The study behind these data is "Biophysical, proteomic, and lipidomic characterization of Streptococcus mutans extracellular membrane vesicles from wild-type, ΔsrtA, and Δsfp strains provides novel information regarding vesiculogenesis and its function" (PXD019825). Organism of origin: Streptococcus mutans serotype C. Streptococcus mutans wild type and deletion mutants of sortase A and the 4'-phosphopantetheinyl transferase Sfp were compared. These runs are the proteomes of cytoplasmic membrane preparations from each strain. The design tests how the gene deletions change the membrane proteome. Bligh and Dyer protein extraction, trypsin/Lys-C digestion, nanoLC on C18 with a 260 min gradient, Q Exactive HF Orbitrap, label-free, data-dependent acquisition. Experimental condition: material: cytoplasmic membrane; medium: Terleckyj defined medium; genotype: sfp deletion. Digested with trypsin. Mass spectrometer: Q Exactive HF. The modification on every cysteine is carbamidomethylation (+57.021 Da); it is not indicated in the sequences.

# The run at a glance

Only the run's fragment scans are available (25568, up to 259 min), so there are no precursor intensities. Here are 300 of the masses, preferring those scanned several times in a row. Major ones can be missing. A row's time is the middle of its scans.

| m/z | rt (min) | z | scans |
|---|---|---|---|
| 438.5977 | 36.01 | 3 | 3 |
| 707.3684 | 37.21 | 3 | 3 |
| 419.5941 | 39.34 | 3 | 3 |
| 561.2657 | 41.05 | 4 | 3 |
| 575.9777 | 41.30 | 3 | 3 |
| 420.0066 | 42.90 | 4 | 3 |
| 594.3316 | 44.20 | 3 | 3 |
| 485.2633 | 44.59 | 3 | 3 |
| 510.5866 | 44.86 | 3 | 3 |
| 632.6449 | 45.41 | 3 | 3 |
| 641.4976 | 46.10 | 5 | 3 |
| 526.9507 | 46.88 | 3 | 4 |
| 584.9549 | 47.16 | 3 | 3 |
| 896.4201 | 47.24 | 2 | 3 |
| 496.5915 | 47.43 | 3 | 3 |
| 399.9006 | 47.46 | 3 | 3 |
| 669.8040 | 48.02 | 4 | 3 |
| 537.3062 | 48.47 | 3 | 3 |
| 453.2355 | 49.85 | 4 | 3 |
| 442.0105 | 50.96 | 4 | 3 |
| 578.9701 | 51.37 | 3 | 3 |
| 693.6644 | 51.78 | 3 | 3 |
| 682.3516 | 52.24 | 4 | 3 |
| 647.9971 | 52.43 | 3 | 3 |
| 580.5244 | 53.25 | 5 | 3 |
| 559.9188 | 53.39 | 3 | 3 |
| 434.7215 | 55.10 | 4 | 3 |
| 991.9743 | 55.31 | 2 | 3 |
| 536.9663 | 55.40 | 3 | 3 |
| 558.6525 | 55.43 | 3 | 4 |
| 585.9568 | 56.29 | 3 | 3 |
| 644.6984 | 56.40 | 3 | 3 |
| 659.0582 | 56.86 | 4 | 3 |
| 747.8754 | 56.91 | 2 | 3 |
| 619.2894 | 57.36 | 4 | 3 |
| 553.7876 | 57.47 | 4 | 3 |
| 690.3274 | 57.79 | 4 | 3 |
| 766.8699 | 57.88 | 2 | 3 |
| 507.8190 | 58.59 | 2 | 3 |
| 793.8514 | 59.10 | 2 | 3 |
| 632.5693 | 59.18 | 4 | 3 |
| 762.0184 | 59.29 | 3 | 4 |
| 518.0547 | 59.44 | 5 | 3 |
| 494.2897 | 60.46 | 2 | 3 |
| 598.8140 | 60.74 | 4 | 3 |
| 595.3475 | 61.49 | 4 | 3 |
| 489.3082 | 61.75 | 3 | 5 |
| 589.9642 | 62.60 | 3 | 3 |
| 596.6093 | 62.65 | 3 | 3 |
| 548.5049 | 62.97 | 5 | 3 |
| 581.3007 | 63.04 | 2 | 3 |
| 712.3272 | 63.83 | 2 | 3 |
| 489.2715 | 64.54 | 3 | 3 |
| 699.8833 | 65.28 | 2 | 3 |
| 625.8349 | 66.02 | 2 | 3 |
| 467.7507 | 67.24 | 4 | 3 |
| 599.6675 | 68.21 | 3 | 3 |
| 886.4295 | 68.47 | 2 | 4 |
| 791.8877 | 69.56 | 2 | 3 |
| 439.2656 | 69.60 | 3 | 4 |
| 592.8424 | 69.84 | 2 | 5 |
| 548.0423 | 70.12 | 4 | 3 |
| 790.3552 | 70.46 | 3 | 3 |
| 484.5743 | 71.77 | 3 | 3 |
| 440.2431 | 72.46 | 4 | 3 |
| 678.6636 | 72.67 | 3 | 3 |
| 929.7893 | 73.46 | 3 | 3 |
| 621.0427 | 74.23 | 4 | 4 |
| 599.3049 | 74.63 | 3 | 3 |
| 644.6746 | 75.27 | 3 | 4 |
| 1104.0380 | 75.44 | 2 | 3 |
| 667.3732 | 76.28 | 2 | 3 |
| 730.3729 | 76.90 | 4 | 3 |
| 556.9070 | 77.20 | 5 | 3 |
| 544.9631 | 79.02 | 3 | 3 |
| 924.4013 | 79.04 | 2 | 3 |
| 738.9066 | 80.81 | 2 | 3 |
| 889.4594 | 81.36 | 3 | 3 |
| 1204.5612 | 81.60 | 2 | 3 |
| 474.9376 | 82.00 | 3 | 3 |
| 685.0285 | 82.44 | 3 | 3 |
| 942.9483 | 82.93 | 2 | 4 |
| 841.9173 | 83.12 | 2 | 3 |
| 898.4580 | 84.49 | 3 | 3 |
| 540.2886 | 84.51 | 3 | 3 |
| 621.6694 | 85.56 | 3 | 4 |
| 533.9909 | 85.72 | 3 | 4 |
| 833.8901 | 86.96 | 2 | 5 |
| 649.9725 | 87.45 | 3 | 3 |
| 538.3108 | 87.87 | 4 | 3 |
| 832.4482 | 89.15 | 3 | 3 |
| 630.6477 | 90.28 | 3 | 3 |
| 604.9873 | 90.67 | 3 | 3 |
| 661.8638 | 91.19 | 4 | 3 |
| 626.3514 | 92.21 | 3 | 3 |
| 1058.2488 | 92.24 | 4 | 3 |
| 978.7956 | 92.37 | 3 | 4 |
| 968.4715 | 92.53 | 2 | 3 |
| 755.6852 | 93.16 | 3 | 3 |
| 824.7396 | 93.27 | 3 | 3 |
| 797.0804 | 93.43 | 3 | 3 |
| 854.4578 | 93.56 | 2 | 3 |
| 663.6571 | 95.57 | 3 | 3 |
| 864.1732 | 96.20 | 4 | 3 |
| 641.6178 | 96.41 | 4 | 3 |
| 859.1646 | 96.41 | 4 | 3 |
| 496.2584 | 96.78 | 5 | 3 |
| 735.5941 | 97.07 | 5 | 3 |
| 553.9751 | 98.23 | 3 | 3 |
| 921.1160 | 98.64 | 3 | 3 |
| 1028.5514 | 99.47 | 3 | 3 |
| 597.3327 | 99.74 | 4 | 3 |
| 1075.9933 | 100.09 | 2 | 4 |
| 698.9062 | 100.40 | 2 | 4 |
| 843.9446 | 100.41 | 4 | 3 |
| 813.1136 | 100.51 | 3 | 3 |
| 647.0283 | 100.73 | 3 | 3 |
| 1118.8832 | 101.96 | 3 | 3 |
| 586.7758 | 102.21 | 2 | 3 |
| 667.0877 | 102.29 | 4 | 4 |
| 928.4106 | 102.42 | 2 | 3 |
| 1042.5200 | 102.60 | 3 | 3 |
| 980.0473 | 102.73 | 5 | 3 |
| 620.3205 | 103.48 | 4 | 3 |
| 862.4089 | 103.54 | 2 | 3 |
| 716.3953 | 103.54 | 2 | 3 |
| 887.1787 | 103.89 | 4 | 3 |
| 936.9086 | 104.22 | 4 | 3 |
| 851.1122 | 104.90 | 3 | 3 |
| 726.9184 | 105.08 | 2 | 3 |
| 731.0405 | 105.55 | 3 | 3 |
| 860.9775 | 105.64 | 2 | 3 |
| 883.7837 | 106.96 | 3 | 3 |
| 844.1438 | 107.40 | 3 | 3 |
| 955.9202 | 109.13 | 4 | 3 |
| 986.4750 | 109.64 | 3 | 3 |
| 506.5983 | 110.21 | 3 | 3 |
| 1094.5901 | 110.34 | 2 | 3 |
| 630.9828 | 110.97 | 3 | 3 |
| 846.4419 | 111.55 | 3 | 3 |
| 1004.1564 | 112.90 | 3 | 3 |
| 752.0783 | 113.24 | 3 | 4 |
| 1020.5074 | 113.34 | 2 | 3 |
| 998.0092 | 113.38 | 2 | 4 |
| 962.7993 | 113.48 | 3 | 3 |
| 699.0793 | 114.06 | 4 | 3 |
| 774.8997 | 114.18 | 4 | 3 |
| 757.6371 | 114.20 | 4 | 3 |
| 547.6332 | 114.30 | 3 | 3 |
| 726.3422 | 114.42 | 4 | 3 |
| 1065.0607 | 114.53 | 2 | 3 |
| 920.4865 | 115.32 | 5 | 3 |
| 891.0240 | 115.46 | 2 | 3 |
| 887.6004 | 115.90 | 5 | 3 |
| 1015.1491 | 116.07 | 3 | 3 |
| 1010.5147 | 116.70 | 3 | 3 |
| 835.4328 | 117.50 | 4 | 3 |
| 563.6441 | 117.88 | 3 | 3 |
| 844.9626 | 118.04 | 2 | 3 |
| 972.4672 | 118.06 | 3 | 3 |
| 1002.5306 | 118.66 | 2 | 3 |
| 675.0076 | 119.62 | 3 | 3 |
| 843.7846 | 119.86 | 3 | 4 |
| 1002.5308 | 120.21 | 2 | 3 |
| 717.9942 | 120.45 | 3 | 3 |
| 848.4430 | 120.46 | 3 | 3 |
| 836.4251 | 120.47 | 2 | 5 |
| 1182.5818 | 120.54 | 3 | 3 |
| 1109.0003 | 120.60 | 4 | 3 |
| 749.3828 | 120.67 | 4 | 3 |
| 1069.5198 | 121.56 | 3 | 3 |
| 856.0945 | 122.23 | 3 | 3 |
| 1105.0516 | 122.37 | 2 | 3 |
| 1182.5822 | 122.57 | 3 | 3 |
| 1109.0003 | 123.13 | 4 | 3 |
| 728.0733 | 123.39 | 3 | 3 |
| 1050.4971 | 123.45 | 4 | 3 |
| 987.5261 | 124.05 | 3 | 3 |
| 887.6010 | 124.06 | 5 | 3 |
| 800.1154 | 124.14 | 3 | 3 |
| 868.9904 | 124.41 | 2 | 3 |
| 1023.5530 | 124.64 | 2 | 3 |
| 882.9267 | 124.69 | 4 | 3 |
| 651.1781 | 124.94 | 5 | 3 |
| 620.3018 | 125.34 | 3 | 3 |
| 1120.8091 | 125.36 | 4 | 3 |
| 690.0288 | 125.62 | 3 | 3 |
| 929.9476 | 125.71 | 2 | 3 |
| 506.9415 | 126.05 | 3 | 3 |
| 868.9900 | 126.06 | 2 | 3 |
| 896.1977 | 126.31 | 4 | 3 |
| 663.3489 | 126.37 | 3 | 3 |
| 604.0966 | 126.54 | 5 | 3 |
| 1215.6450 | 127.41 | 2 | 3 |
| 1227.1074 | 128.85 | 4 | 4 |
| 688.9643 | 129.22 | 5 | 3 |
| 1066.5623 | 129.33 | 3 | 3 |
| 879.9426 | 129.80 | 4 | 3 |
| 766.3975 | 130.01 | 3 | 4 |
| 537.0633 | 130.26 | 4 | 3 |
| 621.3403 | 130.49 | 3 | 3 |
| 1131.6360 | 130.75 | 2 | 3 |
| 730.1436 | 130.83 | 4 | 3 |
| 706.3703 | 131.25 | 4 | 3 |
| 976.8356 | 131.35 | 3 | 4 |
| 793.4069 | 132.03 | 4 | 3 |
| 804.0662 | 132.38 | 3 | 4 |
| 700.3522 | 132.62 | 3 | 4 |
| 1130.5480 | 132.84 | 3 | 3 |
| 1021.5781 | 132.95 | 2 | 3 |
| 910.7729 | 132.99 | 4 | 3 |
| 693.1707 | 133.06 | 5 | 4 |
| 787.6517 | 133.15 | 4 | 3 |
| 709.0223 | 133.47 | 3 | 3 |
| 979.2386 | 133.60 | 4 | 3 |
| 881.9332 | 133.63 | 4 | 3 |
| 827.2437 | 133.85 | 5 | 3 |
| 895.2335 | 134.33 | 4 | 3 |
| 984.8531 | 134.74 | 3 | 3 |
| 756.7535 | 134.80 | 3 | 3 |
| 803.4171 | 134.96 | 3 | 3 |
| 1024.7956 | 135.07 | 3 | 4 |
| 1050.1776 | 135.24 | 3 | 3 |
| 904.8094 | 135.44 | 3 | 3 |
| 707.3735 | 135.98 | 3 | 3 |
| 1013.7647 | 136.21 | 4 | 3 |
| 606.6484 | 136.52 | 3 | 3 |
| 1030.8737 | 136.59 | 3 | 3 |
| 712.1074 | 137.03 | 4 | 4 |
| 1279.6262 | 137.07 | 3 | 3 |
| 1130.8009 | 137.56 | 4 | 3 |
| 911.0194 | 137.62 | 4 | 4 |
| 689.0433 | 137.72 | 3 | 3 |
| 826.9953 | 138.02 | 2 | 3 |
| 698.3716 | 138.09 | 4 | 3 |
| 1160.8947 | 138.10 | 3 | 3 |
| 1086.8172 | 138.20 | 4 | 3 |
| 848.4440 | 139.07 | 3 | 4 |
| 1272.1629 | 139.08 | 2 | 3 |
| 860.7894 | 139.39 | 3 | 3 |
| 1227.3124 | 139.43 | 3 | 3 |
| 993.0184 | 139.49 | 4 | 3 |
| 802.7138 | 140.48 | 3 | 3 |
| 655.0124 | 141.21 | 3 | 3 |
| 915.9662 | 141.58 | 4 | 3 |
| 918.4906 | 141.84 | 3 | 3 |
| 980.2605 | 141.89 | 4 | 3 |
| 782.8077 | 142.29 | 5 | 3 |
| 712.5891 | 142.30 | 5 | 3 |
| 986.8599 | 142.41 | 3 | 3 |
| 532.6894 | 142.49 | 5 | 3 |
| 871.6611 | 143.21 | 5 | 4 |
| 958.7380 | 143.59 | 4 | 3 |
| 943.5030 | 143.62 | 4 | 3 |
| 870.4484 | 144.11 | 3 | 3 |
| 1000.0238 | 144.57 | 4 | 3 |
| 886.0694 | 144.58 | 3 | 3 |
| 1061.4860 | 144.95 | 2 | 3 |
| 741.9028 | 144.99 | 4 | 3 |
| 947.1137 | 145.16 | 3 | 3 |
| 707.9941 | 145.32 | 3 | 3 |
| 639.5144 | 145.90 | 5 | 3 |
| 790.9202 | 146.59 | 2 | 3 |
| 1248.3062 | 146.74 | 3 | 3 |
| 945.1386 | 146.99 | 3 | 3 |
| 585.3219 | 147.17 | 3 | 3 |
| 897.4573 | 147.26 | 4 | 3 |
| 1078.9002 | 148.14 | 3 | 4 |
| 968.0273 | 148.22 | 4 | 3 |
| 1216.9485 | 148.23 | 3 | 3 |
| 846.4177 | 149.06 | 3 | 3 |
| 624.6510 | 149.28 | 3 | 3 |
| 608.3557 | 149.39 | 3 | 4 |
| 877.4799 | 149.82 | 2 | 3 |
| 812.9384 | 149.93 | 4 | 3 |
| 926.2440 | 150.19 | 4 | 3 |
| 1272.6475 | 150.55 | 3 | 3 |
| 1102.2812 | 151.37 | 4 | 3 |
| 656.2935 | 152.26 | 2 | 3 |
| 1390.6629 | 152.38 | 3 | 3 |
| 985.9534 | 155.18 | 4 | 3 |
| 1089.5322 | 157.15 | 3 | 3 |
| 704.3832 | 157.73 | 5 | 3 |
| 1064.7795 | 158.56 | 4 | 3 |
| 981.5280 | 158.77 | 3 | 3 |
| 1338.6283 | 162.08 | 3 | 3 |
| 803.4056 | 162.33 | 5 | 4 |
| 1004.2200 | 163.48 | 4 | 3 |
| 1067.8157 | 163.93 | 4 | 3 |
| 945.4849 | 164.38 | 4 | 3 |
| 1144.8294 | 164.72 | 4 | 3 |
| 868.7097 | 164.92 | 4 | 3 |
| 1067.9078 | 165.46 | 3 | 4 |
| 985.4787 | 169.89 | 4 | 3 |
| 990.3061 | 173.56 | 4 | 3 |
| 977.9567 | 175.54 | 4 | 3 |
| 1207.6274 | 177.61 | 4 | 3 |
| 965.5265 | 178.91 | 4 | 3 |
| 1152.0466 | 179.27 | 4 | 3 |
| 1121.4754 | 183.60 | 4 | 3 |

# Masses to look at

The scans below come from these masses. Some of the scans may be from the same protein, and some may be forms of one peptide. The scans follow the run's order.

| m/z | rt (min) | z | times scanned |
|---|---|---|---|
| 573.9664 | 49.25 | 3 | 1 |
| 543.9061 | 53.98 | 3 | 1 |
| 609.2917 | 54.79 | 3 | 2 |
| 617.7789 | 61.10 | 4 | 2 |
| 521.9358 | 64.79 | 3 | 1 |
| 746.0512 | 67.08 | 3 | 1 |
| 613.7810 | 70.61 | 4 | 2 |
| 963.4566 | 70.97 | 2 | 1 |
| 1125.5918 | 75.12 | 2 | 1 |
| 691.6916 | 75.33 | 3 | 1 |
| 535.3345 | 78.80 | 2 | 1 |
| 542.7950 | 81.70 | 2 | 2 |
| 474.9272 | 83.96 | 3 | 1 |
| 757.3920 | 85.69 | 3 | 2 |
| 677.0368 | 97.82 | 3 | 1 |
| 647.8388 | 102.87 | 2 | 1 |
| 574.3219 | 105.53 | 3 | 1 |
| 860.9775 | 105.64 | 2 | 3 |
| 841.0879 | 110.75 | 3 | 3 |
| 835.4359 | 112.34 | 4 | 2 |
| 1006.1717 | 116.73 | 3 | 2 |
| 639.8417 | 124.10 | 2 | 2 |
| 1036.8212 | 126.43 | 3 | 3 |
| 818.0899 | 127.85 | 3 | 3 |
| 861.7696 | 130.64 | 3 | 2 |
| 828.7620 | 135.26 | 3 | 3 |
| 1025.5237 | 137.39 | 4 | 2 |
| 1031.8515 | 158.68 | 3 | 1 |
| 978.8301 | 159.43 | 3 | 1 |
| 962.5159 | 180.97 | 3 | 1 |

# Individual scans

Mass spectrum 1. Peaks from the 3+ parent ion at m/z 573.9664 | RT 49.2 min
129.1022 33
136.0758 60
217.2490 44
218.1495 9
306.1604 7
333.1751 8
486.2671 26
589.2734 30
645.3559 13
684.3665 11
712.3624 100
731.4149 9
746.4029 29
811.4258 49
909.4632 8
Interpretation: REVTPEVYTAIQDAK
Match confidence: 99%
Annotation:
129.1022	y1-H2O
136.0758	imm Y
218.1495	y2
333.1751	y3
486.2671	b4
645.3559	y6
684.3665	a6
712.3624	b6
746.4029	y7
811.4258	b7
909.4632	y8

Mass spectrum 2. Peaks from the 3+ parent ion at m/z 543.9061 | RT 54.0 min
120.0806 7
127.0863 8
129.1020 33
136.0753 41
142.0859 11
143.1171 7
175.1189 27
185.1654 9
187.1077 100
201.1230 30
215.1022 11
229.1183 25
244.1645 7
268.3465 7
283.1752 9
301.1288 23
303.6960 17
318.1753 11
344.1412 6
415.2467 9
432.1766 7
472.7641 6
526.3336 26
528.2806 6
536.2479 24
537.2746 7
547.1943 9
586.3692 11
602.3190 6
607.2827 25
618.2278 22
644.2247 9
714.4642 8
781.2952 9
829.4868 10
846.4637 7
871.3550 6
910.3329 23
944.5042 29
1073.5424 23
Interpretation: YHMDAYELASMNGK
Match confidence: 99%
Annotation:
129.1020	y1-H2O
136.0753	imm Y
187.1077	y2-NH3
301.1288	b2
318.1753	y3
536.2479	y5
547.1943	b4
607.2827	y6
618.2278	b5
781.2952	b6
910.3329	b7

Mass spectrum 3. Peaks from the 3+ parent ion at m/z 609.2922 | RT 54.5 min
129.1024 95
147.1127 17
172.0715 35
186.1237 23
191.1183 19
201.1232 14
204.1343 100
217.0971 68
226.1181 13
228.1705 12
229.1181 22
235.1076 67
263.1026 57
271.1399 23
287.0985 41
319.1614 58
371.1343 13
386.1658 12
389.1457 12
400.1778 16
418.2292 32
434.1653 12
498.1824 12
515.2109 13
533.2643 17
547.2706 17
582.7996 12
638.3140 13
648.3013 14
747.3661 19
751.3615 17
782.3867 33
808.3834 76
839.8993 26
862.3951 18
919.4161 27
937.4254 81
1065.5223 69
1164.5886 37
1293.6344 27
Interpretation: not identified

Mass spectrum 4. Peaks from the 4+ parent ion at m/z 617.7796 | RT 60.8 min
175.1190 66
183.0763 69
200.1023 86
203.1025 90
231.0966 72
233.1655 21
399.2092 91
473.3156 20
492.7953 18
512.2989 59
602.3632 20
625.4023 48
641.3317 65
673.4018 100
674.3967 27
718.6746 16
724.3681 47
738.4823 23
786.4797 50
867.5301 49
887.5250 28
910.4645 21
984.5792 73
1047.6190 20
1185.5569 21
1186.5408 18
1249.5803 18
Interpretation: AQTEFLDYNHSGM[+15.9949]SVMELSHR
Match confidence: 55%
Also possible: AQTEFLDYNHSGMSVM[+15.9949]ELSHR (35%)
The doubt is over which residue is modified.
Annotation (top candidate):
175.1190	y1
183.0763	b2-NH3
200.1023	b2
399.2092	y3
512.2989	y4
641.3317	y5
1249.5803	y11
Another precursor seems to contribute: KGNVILLEPTIAEAVKR (3+), giving y4 473.3156, y5 602.3632, b6 625.4023, y6 673.4018, b7 738.4823, y7 786.4797, b8 867.5301, y8 887.5250, y9 984.5792

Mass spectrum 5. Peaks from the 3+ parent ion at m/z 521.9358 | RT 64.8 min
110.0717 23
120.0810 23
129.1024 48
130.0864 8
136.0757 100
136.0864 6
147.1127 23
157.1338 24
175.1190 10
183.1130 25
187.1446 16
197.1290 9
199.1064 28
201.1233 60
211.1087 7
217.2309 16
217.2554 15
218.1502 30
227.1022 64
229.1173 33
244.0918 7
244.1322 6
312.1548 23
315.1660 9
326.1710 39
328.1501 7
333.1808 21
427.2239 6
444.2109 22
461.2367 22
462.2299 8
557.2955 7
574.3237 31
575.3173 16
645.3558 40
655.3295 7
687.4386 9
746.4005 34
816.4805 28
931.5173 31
Compared with scan 1, the neutral mass is about 156.09 Da lighter. Recurring here: scan 1's y2, y3, y6 and y7. Moved by the same mass: that scan's b7 to 655.3295 (b6 here).
Interpretation: EVTPEVYTAIQDAK
Match confidence: 99%
Annotation:
129.1024	y1-H2O
130.0864	y1-NH3
136.0757	imm Y
147.1127	y1
199.1064	internal-TP
201.1233	a2
211.1087	b2-H2O
218.1502	y2
227.1022	internal-PE
229.1173	b2
244.0918	internal-QD
312.1548	b3-H2O
315.1660	y3-H2O
326.1710	internal-PEV
328.1501	internal-TPE
333.1808	y3
427.2239	b4
444.2109	y4-NH3
461.2367	y4
557.2955	y5-NH3
574.3237	y5
645.3558	y6
655.3295	b6
746.4005	y7

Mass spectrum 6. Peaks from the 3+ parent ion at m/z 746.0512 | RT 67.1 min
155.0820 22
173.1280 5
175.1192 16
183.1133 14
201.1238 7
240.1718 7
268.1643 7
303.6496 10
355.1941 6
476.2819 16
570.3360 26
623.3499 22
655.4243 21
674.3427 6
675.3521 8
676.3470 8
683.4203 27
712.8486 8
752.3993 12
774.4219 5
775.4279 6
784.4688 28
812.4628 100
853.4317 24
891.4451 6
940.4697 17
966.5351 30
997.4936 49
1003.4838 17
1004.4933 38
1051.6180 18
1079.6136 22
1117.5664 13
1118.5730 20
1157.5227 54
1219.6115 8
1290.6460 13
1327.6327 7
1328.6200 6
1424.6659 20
Interpretation: VRVTNIEPGLCGSTEFSTIR
Match confidence: 99%
Annotation:
155.0820	internal-PG
173.1280	internal-VT-CO
175.1192	y1
183.1133	internal-VT-H2O
201.1238	internal-VT
268.1643	internal-PGL
476.2819	y4
570.3360	b5
623.3499	y5
655.4243	a6
683.4203	b6
712.8486	y13++
752.3993	y6
784.4688	a7
812.4628	b7
853.4317	y7
940.4697	y8
966.5351	b9
997.4936	y9
1051.6180	a10
1079.6136	b10
1118.5730	p++
1157.5227	y10
1327.6327	y12
1424.6659	y13

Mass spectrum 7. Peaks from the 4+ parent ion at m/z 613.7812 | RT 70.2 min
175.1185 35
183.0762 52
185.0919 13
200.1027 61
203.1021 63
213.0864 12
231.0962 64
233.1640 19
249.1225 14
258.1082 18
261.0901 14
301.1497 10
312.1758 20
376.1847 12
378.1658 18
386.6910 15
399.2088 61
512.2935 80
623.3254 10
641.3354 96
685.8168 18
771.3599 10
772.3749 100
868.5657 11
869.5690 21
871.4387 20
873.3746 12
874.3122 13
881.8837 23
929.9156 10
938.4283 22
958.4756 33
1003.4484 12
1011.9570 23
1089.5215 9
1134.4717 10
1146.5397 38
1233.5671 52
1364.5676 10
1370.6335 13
Interpretation: AQTEFLDYNHSGMSVMELSHR
Match confidence: 99%
Annotation:
175.1185	y1
183.0762	b2-NH3
200.1027	b2
203.1021	internal-TE-CO
213.0864	internal-TE-H2O
231.0962	internal-TE
261.0901	internal-ME
301.1497	b3
312.1758	y2
376.1847	internal-FLD
378.1658	internal-TEF
386.6910	y6++
399.2088	y3
512.2935	y4
623.3254	y5-H2O
641.3354	y5
685.8168	y12++
772.3749	y6
871.4387	y7
873.3746	y15-NH3++
881.8837	y15++
929.9156	y16-NH3++
938.4283	y16++
958.4756	y8
1003.4484	y17-NH3++
1011.9570	y17++
1089.5215	y9
1146.5397	y10
1233.5671	y11
1370.6335	y12

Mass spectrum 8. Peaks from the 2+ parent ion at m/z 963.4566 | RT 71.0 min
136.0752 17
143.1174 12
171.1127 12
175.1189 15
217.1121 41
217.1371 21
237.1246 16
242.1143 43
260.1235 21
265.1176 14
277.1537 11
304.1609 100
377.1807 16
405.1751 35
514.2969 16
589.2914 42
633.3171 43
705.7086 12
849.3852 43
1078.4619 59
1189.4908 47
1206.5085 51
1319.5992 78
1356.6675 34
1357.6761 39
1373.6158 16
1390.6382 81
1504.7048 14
Interpretation: SATYLALQNDTDLTDER
Match confidence: 99%
Annotation:
136.0752	imm Y
175.1189	y1
237.1246	internal-TY-CO
242.1143	b3-H2O
260.1235	b3
265.1176	internal-TY
277.1537	internal-YL
304.1609	y2
405.1751	b4-H2O
589.2914	b6-H2O
633.3171	y5
849.3852	y7
1078.4619	y9
1189.4908	y10-NH3
1206.5085	y10
1319.5992	y11
1373.6158	y12-NH3
1390.6382	y12

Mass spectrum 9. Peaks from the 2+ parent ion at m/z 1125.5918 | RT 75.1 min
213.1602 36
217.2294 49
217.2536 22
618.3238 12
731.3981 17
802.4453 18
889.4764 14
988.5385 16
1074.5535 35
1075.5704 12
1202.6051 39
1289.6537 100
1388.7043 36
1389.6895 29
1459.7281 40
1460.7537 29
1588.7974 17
Interpretation: VIVSTYQAVSGAGQSAINETVR
Match confidence: 90%
Annotation:
213.1602	b2
618.3238	y5
731.3981	y6
802.4453	y7
889.4764	y8
1074.5535	y10
1202.6051	y12
1289.6537	y13
1388.7043	y14
1459.7281	y15

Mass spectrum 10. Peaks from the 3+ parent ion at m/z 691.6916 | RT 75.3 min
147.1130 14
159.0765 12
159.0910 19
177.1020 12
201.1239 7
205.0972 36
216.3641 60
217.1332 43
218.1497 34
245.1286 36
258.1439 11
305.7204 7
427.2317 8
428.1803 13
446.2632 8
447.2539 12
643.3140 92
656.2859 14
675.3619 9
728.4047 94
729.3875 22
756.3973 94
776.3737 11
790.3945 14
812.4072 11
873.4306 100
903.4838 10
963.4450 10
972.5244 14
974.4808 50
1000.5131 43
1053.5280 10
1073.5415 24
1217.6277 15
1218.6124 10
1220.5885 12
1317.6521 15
Interpretation: DRSVANIPFVTPSQDLDAK
Match confidence: 99%
Annotation:
147.1130	y1
201.1239	y2-NH3
217.1332	internal-PF-CO
218.1497	y2
245.1286	internal-PF
258.1439	internal-SVA
427.2317	b8++
428.1803	internal-PSQD
446.2632	y4
643.3140	b6
656.2859	internal-PSQDLD
728.4047	a7
756.3973	b7
776.3737	y7
873.4306	y8
972.5244	a9
974.4808	y9
1000.5131	b9
1073.5415	y10
1317.6521	y12
Another precursor seems to contribute: FGEDGYWGEKLDVEASAAK (3+), giving b2 205.0972, y5 447.2539, y7 675.3619, y8 790.3945, y12 1217.6277

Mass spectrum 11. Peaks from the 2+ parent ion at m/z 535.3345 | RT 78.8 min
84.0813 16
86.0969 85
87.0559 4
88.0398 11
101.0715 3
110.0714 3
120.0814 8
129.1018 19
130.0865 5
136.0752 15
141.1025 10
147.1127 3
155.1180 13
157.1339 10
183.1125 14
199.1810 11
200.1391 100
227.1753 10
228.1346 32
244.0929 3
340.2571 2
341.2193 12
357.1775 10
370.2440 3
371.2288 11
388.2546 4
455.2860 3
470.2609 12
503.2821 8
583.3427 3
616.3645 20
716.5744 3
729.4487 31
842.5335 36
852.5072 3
Interpretation: NIILLDQLK
Match confidence: 99%
Annotation:
84.0813	imm K-NH3
86.0969	imm L/I
87.0559	a1
88.0398	imm D
101.0715	imm Q
129.1018	y1-H2O
130.0865	y1-NH3
147.1127	y1
199.1810	internal-II-CO
200.1391	a2
227.1753	internal-II
228.1346	b2
244.0929	internal-DQ
340.2571	internal-IIL
341.2193	b3
357.1775	internal-LDQ
370.2440	y3-H2O
371.2288	y3-NH3
388.2546	y3
455.2860	internal-ILLD
470.2609	internal-LLDQ
503.2821	y4
616.3645	y5
729.4487	y6
842.5335	y7

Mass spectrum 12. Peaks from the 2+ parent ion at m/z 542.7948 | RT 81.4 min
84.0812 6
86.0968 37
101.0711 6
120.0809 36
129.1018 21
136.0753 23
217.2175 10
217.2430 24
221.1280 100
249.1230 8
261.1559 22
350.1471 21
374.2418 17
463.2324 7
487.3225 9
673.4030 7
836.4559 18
Interpretation: TFYWLINK
Match confidence: 99%
Annotation:
84.0812	imm K-NH3
86.0968	imm L/I
120.0809	imm F
129.1018	y1-H2O
136.0753	imm Y
221.1280	a2
249.1230	b2
261.1559	y2
350.1471	internal-YW
374.2418	y3
463.2324	internal-YWL
487.3225	y4
673.4030	y5
836.4559	y6

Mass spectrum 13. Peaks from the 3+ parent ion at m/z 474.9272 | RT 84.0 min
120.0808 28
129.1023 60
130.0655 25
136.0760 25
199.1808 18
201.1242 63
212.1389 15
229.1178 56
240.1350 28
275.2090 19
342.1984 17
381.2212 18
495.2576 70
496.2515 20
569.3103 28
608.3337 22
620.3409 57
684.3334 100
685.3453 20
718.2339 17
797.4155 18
Interpretation: QGVLDLIDFM[+15.9949]KK
Match confidence: 90%
Annotation:
120.0808	imm F
129.1023	y1-H2O
275.2090	y2
495.2576	b5-H2O
569.3103	y4
608.3337	b6-H2O
620.3409	y5-CH4SO
684.3334	y5
797.4155	y6

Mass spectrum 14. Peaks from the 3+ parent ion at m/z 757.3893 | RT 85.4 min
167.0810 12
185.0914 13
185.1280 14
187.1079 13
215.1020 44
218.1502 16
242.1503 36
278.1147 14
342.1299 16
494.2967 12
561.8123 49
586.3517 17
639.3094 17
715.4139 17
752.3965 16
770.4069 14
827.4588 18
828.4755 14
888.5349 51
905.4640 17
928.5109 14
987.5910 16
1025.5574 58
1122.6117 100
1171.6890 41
Interpretation: IQAEAGSLYNTPPTYGIYIAK
Match confidence: 90%
Annotation:
185.1280	internal-IA
218.1502	y2
242.1503	b2
278.1147	internal-YN
494.2967	y4
561.8123	y10++
639.3094	b7-H2O
752.3965	b8-H2O
770.4069	b8
827.4588	y7
928.5109	y8
1025.5574	y9
1122.6117	y10

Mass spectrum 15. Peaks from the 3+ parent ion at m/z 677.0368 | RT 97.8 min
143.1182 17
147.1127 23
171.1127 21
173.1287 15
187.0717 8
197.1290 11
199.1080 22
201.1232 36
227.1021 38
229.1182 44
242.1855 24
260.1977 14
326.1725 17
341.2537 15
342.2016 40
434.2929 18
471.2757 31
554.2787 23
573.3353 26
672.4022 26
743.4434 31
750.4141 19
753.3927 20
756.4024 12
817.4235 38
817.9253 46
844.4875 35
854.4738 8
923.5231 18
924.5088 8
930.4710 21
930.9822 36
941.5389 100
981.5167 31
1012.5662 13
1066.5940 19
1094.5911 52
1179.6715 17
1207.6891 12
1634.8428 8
Interpretation: IDLIATGFGEAPTAVNQAIK
Match confidence: 99%
Annotation:
143.1182	internal-AV-CO
147.1127	y1
171.1127	internal-AV
187.0717	internal-GE
199.1080	internal-PT
201.1232	a2
229.1182	b2
242.1855	y2-H2O
260.1977	y2
342.2016	b3
471.2757	y9++
573.3353	y5
672.4022	y6
743.4434	y7
844.4875	y8
923.5231	y9-H2O
924.5088	y9-NH3
941.5389	y9

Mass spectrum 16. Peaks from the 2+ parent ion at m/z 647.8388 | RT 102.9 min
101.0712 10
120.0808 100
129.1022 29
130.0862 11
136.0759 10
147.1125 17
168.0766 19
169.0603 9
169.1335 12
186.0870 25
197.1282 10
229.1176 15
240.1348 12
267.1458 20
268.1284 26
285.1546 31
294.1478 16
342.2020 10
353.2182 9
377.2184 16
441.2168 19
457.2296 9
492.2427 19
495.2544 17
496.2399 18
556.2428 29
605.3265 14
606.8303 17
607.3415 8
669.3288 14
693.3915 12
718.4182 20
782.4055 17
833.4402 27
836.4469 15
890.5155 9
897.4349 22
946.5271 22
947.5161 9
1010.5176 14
Relative to scan 13, the neutral mass is about 128.10 Da lighter. Shifted by that mass: that scan's y2 to 147.1125 (y1 here), y4 to 441.2168 (y3 here), y5 to 556.2428 (y4 here), y6 to 669.3288 (y5 here).
Interpretation: QGVLDLIDFM[+15.9949]K
Match confidence: 99%
Annotation:
101.0712	a1
120.0808	imm F
129.1022	y1-H2O
130.0862	y1-NH3
147.1125	y1
168.0766	b2-H2O
169.0603	b2-NH3
186.0870	b2
229.1176	internal-LD
267.1458	b3-H2O
268.1284	b3-NH3
285.1546	b3
294.1478	y2
342.2020	internal-LDL
377.2184	y3-CH4SO
441.2168	y3
457.2296	internal-DLID
492.2427	y4-CH4SO
495.2544	b5-H2O
496.2399	b5-NH3
556.2428	y4
605.3265	y5-CH4SO
669.3288	y5
782.4055	y6
833.4402	y7-CH4SO
836.4469	b8-H2O
897.4349	y7
946.5271	y8-CH4SO
1010.5176	y8

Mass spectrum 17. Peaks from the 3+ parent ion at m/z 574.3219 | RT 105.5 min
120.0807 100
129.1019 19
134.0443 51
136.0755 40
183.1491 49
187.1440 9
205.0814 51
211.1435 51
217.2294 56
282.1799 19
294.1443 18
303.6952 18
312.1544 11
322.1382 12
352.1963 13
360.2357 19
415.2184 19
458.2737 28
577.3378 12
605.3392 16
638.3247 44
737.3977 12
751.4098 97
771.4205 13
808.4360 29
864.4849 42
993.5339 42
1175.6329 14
Interpretation: TLHTANLIEISIPIAD
Match confidence: 99%
Annotation:
134.0443	y1
183.1491	internal-IP-CO
187.1440	a2
205.0814	y2
211.1435	internal-IP
282.1799	internal-PIA
352.1963	b3
415.2184	y4
638.3247	b6
751.4098	b7
864.4849	b8
993.5339	b9
1175.6329	b11-H2O

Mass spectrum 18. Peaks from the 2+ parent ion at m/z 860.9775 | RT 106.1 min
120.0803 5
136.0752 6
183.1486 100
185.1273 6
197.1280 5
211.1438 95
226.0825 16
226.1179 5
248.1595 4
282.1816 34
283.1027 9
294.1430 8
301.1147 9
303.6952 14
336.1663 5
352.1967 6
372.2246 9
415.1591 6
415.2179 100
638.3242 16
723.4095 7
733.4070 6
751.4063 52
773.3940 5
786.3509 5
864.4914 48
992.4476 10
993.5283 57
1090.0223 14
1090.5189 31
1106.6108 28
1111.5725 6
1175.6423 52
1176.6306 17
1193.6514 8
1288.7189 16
The same neutral mass as scan 17, at another charge. Shared peaks include scan 17's b3, b6, b7, b8, b9 and y4.
Interpretation: TLHTANLIEISIPIAD
Match confidence: 99%
Annotation:
183.1486	internal-IP-CO
185.1273	internal-IA
197.1280	b2-H2O
211.1438	internal-IP
282.1816	internal-PIA
352.1967	b3
415.2179	y4
638.3242	b6
723.4095	a7
751.4063	b7
864.4914	b8
993.5283	b9
1106.6108	b10
1175.6423	b11-H2O
1176.6306	b11-NH3
1193.6514	b11
1288.7189	b12-H2O

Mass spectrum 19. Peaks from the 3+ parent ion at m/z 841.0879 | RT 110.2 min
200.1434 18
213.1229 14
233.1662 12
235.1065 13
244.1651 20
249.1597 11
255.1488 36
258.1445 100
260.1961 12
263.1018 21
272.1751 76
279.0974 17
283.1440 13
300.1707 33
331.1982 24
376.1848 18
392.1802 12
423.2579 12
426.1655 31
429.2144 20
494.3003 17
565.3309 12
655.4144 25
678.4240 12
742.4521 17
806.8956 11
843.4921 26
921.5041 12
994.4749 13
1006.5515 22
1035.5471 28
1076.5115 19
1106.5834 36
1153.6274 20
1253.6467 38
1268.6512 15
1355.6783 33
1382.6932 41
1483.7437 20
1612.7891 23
Interpretation: SGLLYDFIEQSDFYTSPVKSPK
Match confidence: 99%
Annotation:
244.1651	y2
258.1445	b3
331.1982	y3
376.1848	internal-DFI
392.1802	internal-LYD
426.1655	internal-YDF
655.4144	y6
742.4521	y7
806.8956	y14++
843.4921	y8
994.4749	y17++
1006.5515	y9
1153.6274	y10
1268.6512	y11
1355.6783	y12
1483.7437	y13
1612.7891	y14

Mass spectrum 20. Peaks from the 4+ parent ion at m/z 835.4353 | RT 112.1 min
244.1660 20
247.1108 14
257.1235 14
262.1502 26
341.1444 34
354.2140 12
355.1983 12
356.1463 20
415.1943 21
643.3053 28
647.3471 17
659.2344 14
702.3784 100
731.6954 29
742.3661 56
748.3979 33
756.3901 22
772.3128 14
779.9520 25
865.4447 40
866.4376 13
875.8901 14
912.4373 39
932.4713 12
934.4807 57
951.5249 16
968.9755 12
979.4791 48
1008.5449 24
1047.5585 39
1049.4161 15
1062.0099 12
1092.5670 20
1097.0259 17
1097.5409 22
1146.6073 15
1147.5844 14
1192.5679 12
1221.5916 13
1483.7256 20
Interpretation: RAEQLYEGAHSIQPQDIANAVLWTFQQPK
Match confidence: 90%
Annotation:
244.1660	y2
257.1235	internal-ANA
341.1444	internal-PQD
354.2140	y3-H2O
355.1983	y3-NH3
647.3471	y5
731.6954	b20+++
742.3661	b13++
748.3979	y6
912.4373	b16++
934.4807	y7
968.9755	b17++
1047.5585	y8
1092.5670	y19++
1097.0259	b20++
1483.7256	b13

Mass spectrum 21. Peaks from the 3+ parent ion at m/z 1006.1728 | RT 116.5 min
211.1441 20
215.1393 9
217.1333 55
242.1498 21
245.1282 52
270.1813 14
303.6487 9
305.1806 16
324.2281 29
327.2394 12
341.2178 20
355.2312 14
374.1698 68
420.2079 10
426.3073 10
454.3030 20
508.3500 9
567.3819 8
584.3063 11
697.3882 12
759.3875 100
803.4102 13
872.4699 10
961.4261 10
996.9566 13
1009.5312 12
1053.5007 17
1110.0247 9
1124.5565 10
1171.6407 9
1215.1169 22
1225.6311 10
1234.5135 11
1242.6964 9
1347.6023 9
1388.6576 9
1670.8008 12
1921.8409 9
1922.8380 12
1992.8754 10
Interpretation: TIPFEPILLASSEETTYDHIPEIDSAK
Match confidence: 99%
Annotation:
215.1393	b2
305.1806	y3
324.2281	internal-PIL
374.1698	internal-PFE
420.2079	y4
508.3500	internal-PILLA
584.3063	internal-PFEPI
697.3882	internal-PFEPIL
759.3875	y7
872.4699	y8
961.4261	y17++
996.9566	y18++
1009.5312	y9
1053.5007	y19++
1110.0247	y20++
1124.5565	y10
1215.1169	y22++
1388.6576	y12
1921.8409	y17
1922.8380	y17 isotope
1992.8754	y18

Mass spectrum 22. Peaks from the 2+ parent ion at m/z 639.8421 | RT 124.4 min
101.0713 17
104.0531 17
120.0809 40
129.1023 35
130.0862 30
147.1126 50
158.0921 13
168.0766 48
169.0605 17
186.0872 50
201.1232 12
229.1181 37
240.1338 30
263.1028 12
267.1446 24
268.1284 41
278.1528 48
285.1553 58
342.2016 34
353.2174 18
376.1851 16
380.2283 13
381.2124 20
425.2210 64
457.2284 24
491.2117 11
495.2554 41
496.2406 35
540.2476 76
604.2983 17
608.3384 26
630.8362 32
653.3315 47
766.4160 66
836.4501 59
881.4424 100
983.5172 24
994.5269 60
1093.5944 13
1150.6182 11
Relative to scan 16, this peptide measures about 15.99 Da lighter. The peaks in common include that scan's b2, b3 and y1. Moved by the same mass: scan 16's y2 to 278.1528, y3 to 425.2210, y4 to 540.2476, y5 to 653.3315, y6 to 766.4160.
Interpretation: QGVLDLIDFMK
Match confidence: 99%
Annotation:
101.0713	a1
104.0531	imm M
120.0809	imm F
129.1023	y1-H2O
130.0862	y1-NH3
147.1126	y1
158.0921	a2
168.0766	b2-H2O
169.0605	b2-NH3
186.0872	b2
201.1232	internal-LD-CO
229.1181	internal-LD
263.1028	internal-DF
267.1446	b3-H2O
268.1284	b3-NH3
278.1528	y2
285.1553	b3
342.2016	internal-LDL
376.1851	internal-IDF
380.2283	b4-H2O
381.2124	b4-NH3
425.2210	y3
457.2284	internal-DLID
495.2554	b5-H2O
496.2406	b5-NH3
540.2476	y4
608.3384	b6-H2O
630.8362	p-H2O++
653.3315	y5
766.4160	y6
836.4501	b8-H2O
881.4424	y7
983.5172	b9-H2O
994.5269	y8
1093.5944	y9
1150.6182	y10

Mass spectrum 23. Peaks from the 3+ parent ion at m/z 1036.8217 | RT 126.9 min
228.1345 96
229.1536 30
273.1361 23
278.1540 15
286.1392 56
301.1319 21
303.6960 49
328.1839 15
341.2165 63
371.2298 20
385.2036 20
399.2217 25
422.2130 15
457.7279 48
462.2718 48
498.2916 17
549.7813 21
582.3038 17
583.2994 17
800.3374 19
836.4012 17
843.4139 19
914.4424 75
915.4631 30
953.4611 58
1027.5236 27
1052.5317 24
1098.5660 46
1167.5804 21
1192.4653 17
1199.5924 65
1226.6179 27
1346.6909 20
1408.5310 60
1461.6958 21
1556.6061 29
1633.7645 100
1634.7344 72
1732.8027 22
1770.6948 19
Interpretation: HYPIAFNALAQIDVFTDNDYTYEEMK
Match confidence: 90%
Annotation:
273.1361	a2
278.1540	y2
301.1319	b2
328.1839	internal-IDV
422.2130	b7++
457.7279	b8++
549.7813	b10++
582.3038	b5
800.3374	y6
843.4139	b7
914.4424	b8
1027.5236	b9
1098.5660	b10
1192.4653	y9
1226.6179	b11
1408.5310	y11

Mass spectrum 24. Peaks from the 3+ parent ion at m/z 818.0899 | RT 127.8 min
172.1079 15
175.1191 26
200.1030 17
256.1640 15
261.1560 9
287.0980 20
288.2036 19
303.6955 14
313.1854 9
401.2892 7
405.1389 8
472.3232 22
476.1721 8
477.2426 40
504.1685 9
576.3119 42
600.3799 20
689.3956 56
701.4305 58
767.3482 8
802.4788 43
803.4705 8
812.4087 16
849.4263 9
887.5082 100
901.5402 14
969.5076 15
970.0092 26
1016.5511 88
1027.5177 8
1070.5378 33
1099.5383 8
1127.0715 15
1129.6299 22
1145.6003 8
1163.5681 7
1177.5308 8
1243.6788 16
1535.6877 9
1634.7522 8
Interpretation: unknown

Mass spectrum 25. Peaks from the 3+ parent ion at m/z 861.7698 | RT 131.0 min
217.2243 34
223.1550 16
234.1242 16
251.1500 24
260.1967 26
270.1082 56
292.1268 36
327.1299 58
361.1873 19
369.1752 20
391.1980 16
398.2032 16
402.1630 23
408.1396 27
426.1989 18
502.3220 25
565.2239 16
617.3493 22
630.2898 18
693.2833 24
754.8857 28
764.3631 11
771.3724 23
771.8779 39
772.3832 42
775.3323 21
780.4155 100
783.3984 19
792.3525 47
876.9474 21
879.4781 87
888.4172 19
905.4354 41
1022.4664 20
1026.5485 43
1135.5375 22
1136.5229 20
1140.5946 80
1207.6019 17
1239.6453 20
Interpretation: TDGQYQVIIGPGDVNFVYDEIIK
Match confidence: 99%
Annotation:
260.1967	y2
270.1082	internal-PGD
292.1268	internal-QY
327.1299	internal-GPGD
361.1873	internal-VNF
369.1752	internal-PGDV
391.1980	internal-YQV
402.1630	b4
408.1396	internal-YDE
502.3220	y4
565.2239	b5
617.3493	y5
630.2898	internal-PGDVNF
693.2833	b6
754.8857	y13++
775.3323	b7-NH3
780.4155	y6
783.3984	y14++
792.3525	b7
879.4781	y7
888.4172	b8-NH3
905.4354	b8
1026.5485	y8
1140.5946	y9

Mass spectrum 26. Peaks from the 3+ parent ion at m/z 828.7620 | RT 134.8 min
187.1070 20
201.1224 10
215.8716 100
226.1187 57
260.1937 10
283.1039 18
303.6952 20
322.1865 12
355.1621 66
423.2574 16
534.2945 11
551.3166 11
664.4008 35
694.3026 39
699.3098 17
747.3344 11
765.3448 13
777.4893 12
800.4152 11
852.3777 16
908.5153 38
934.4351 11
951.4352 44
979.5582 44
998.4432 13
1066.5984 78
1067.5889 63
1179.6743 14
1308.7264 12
Interpretation: unknown

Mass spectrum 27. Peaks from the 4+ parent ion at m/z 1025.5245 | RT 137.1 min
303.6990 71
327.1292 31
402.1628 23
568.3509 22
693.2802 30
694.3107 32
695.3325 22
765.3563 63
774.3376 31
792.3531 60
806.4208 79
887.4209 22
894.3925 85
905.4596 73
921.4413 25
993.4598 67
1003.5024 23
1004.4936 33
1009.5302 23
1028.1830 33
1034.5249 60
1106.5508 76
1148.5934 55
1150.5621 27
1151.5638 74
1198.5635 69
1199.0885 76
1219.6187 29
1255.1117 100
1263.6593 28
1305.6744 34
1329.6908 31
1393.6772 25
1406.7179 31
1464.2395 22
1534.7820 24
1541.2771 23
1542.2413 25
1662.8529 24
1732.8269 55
Compared with scan 25, this peptide measures about 1515.78 Da heavier. Recurring here: scan 25's b4, b6 and b7. Shifted by that mass, divided by the ion's charge: scan 25's y14++ to 1541.2771 (y28++ here).
Interpretation: TDGQYQVIIGPGDVNFVYDEIIKQTGLTEVSTDDLKK
Match confidence: 90%
Annotation:
327.1292	internal-GPGD
402.1628	b4
693.2802	b6
774.3376	b7-H2O
792.3531	b7
806.4208	y7
887.4209	b8-H2O
1009.5302	y18++
1034.5249	y9
1148.5934	y20++
1305.6744	y12
1406.7179	y13
1464.2395	y26++
1534.7820	y14
1541.2771	y28++
1662.8529	y15
1732.8269	b32-NH3++

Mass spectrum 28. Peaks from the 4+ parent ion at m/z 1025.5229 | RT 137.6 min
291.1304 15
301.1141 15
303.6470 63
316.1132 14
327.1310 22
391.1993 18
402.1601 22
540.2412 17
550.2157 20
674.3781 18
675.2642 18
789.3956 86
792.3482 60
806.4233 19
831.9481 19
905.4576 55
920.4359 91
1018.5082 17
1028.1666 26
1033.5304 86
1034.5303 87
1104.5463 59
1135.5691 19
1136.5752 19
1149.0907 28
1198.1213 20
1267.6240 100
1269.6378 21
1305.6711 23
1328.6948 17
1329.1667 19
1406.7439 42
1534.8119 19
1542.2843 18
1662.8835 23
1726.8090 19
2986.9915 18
Same precursor as scan 27. The peaks in common include that scan's b4, b7, y7, y9, y12, y13, y14 and y15.
Interpretation: TDGQYQVIIGPGDVNFVYDEIIKQTGLTEVSTDDLKK
Match confidence: 90%
Annotation:
301.1141	internal-DGQ
327.1310	internal-GPGD
402.1601	b4
675.2642	b6-H2O
789.3956	y7-NH3
792.3482	b7
806.4233	y7
831.9481	y15++
1018.5082	b9
1034.5303	y9
1135.5691	y10
1136.5752	y10 isotope
1198.1213	y21++
1305.6711	y12
1328.6948	y23++
1406.7439	y13
1534.8119	y14
1662.8835	y15

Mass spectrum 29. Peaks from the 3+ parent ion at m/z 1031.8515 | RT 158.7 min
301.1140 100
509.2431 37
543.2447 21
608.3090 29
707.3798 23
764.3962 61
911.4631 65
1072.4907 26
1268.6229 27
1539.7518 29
Interpretation: DGQIELSNDVIATVVGGSANEIFGVVGM[+15.9949]ASK
Match confidence: 90%
Annotation:
301.1140	b3
509.2431	y5
543.2447	b5
608.3090	y6
707.3798	y7
764.3962	y8
911.4631	y9
1539.7518	y16

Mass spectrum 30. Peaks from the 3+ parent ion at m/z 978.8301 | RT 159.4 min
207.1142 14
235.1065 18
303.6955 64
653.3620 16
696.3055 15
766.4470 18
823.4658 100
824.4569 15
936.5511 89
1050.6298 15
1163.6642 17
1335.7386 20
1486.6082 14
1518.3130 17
Interpretation: AYEANFKDWETMIATNIIGLTYLTR
Match confidence: 90%
Annotation:
207.1142	a2
235.1065	b2
653.3620	y5
696.3055	b6
766.4470	y6
823.4658	y7
936.5511	y8
1163.6642	y10
1335.7386	y12
1486.6082	b12

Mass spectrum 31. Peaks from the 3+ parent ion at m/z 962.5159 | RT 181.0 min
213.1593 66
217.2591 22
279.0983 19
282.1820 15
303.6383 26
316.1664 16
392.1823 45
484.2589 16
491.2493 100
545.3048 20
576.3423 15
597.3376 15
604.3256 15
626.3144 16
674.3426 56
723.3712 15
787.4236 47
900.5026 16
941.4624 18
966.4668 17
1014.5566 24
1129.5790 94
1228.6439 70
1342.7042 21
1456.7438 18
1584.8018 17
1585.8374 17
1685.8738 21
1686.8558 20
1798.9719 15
Interpretation: VIYDIPAFPAITGADLVDNLIEQLER
Match confidence: 99%
Annotation:
213.1593	b2
279.0983	internal-YD
282.1820	internal-IPA
316.1664	internal-PAF
392.1823	internal-IYD
491.2493	b4
545.3048	y4
597.3376	internal-PAFPAI
604.3256	b5
674.3426	y5
787.4236	y6
900.5026	y7
1014.5566	y8
1129.5790	y9
1228.6439	y10
1456.7438	y12
1584.8018	y14
1685.8738	y15
1798.9719	y16

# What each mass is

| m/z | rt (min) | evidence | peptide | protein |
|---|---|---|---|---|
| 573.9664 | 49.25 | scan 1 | REVTPEVYTAIQDAK | Sugar-phosphatase (Q8DV06) |
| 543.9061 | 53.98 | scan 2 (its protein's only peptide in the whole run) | YHMDAYELASMNGK | SMU_367 (rests on one peptide) |
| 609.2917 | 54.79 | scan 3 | no label | - |
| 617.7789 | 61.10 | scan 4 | AQTEFLDYNHSGM[+15.9949]SVMELSHR (site uncertain) | serC |
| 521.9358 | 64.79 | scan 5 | EVTPEVYTAIQDAK | Sugar-phosphatase (Q8DV06) |
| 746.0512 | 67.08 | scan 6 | VRVTNIEPGLCGSTEFSTIR | Oxidoreductase, short-chain dehydrogenase/reductase (Q8DUA3) |
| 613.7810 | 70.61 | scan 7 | AQTEFLDYNHSGMSVMELSHR | serC |
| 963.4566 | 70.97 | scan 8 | SATYLALQNDTDLTDER | cmk |
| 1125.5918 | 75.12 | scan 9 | VIVSTYQAVSGAGQSAINETVR | asd |
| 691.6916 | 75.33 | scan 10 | DRSVANIPFVTPSQDLDAK | serC |
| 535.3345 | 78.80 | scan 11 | NIILLDQLK | DUF1827 family protein (A0AAX1JZI8) |
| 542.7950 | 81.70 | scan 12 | TFYWLINK | Glycosyltransferase family 2 protein (I6L8M3) |
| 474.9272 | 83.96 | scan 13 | QGVLDLIDFM[+15.9949]KK | serC |
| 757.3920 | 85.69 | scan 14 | IQAEAGSLYNTPPTYGIYIAK | serC |
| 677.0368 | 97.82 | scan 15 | IDLIATGFGEAPTAVNQAIK | SMU_869 |
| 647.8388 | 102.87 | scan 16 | QGVLDLIDFM[+15.9949]K | serC |
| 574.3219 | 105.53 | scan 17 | TLHTANLIEISIPIAD | DUF1827 family protein (A0AAX1JZI8) |
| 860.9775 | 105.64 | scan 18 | TLHTANLIEISIPIAD | DUF1827 family protein (A0AAX1JZI8) |
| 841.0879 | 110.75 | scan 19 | SGLLYDFIEQSDFYTSPVKSPK | serC |
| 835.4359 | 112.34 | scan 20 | RAEQLYEGAHSIQPQDIANAVLWTFQQPK | Oxidoreductase, short-chain dehydrogenase/reductase (Q8DUA3) |
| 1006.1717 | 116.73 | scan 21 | TIPFEPILLASSEETTYDHIPEIDSAK | serC |
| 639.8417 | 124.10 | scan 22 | QGVLDLIDFMK | serC |
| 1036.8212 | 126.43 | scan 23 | HYPIAFNALAQIDVFTDNDYTYEEMK | asd |
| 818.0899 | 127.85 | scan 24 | no label | - |
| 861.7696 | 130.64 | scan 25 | TDGQYQVIIGPGDVNFVYDEIIK | scrA |
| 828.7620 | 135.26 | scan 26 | no label | - |
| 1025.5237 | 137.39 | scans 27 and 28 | TDGQYQVIIGPGDVNFVYDEIIKQTGLTEVSTDDLKK | scrA |
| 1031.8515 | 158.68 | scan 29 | DGQIELSNDVIATVVGGSANEIFGVVGM[+15.9949]ASK | Asp23/Gls24 family envelope stress response protein (A0AAX1K0X0) |
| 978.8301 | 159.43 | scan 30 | AYEANFKDWETMIATNIIGLTYLTR | Oxidoreductase, short-chain dehydrogenase/reductase (Q8DUA3) |
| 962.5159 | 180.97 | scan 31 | VIYDIPAFPAITGADLVDNLIEQLER | SMU_869 |

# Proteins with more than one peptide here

- Scans 1 and 5: 2 peptides of Sugar-phosphatase (SMU_718c, Q8DV06). These scans cover residues 19-33 of its 269 residues.
- Scans 4, 7, 10, 13, 14, 16, 19, 21 and 22: 7 peptides of Phosphoserine aminotransferase (serC, Q8DSV3). These scans cover residues 21-41, 114-140, 230-250, 273-313 and 346-357 of its 363 residues.
- Scans 6, 20 and 30: 3 peptides of Oxidoreductase, short-chain dehydrogenase/reductase (SMU_1040c, Q8DUA3). These scans cover residues 93-117, 172-191 and 198-226 of its 251 residues.
- Scans 9 and 23: 2 peptides of Aspartate-semialdehyde dehydrogenase (asd, P10539). These scans cover residues 149-170 and 198-223 of its 358 residues.
- Scans 11, 17 and 18: 2 peptides of DUF1827 family protein (IGS65_005145, A0AAX1JZI8). These scans cover residues 76-100 of its 100 residues.
- Scans 15 and 31: 2 peptides of Ferredoxin--NADP reductase (SMU_869, Q8DUN5). These scans cover residues 59-84 and 300-319 of its 337 residues.
- Scans 25, 27 and 28: 2 peptides of PTS system sucrose-specific EIIBCA component (scrA, P12655). These scans cover residues 56-92 of its 664 residues.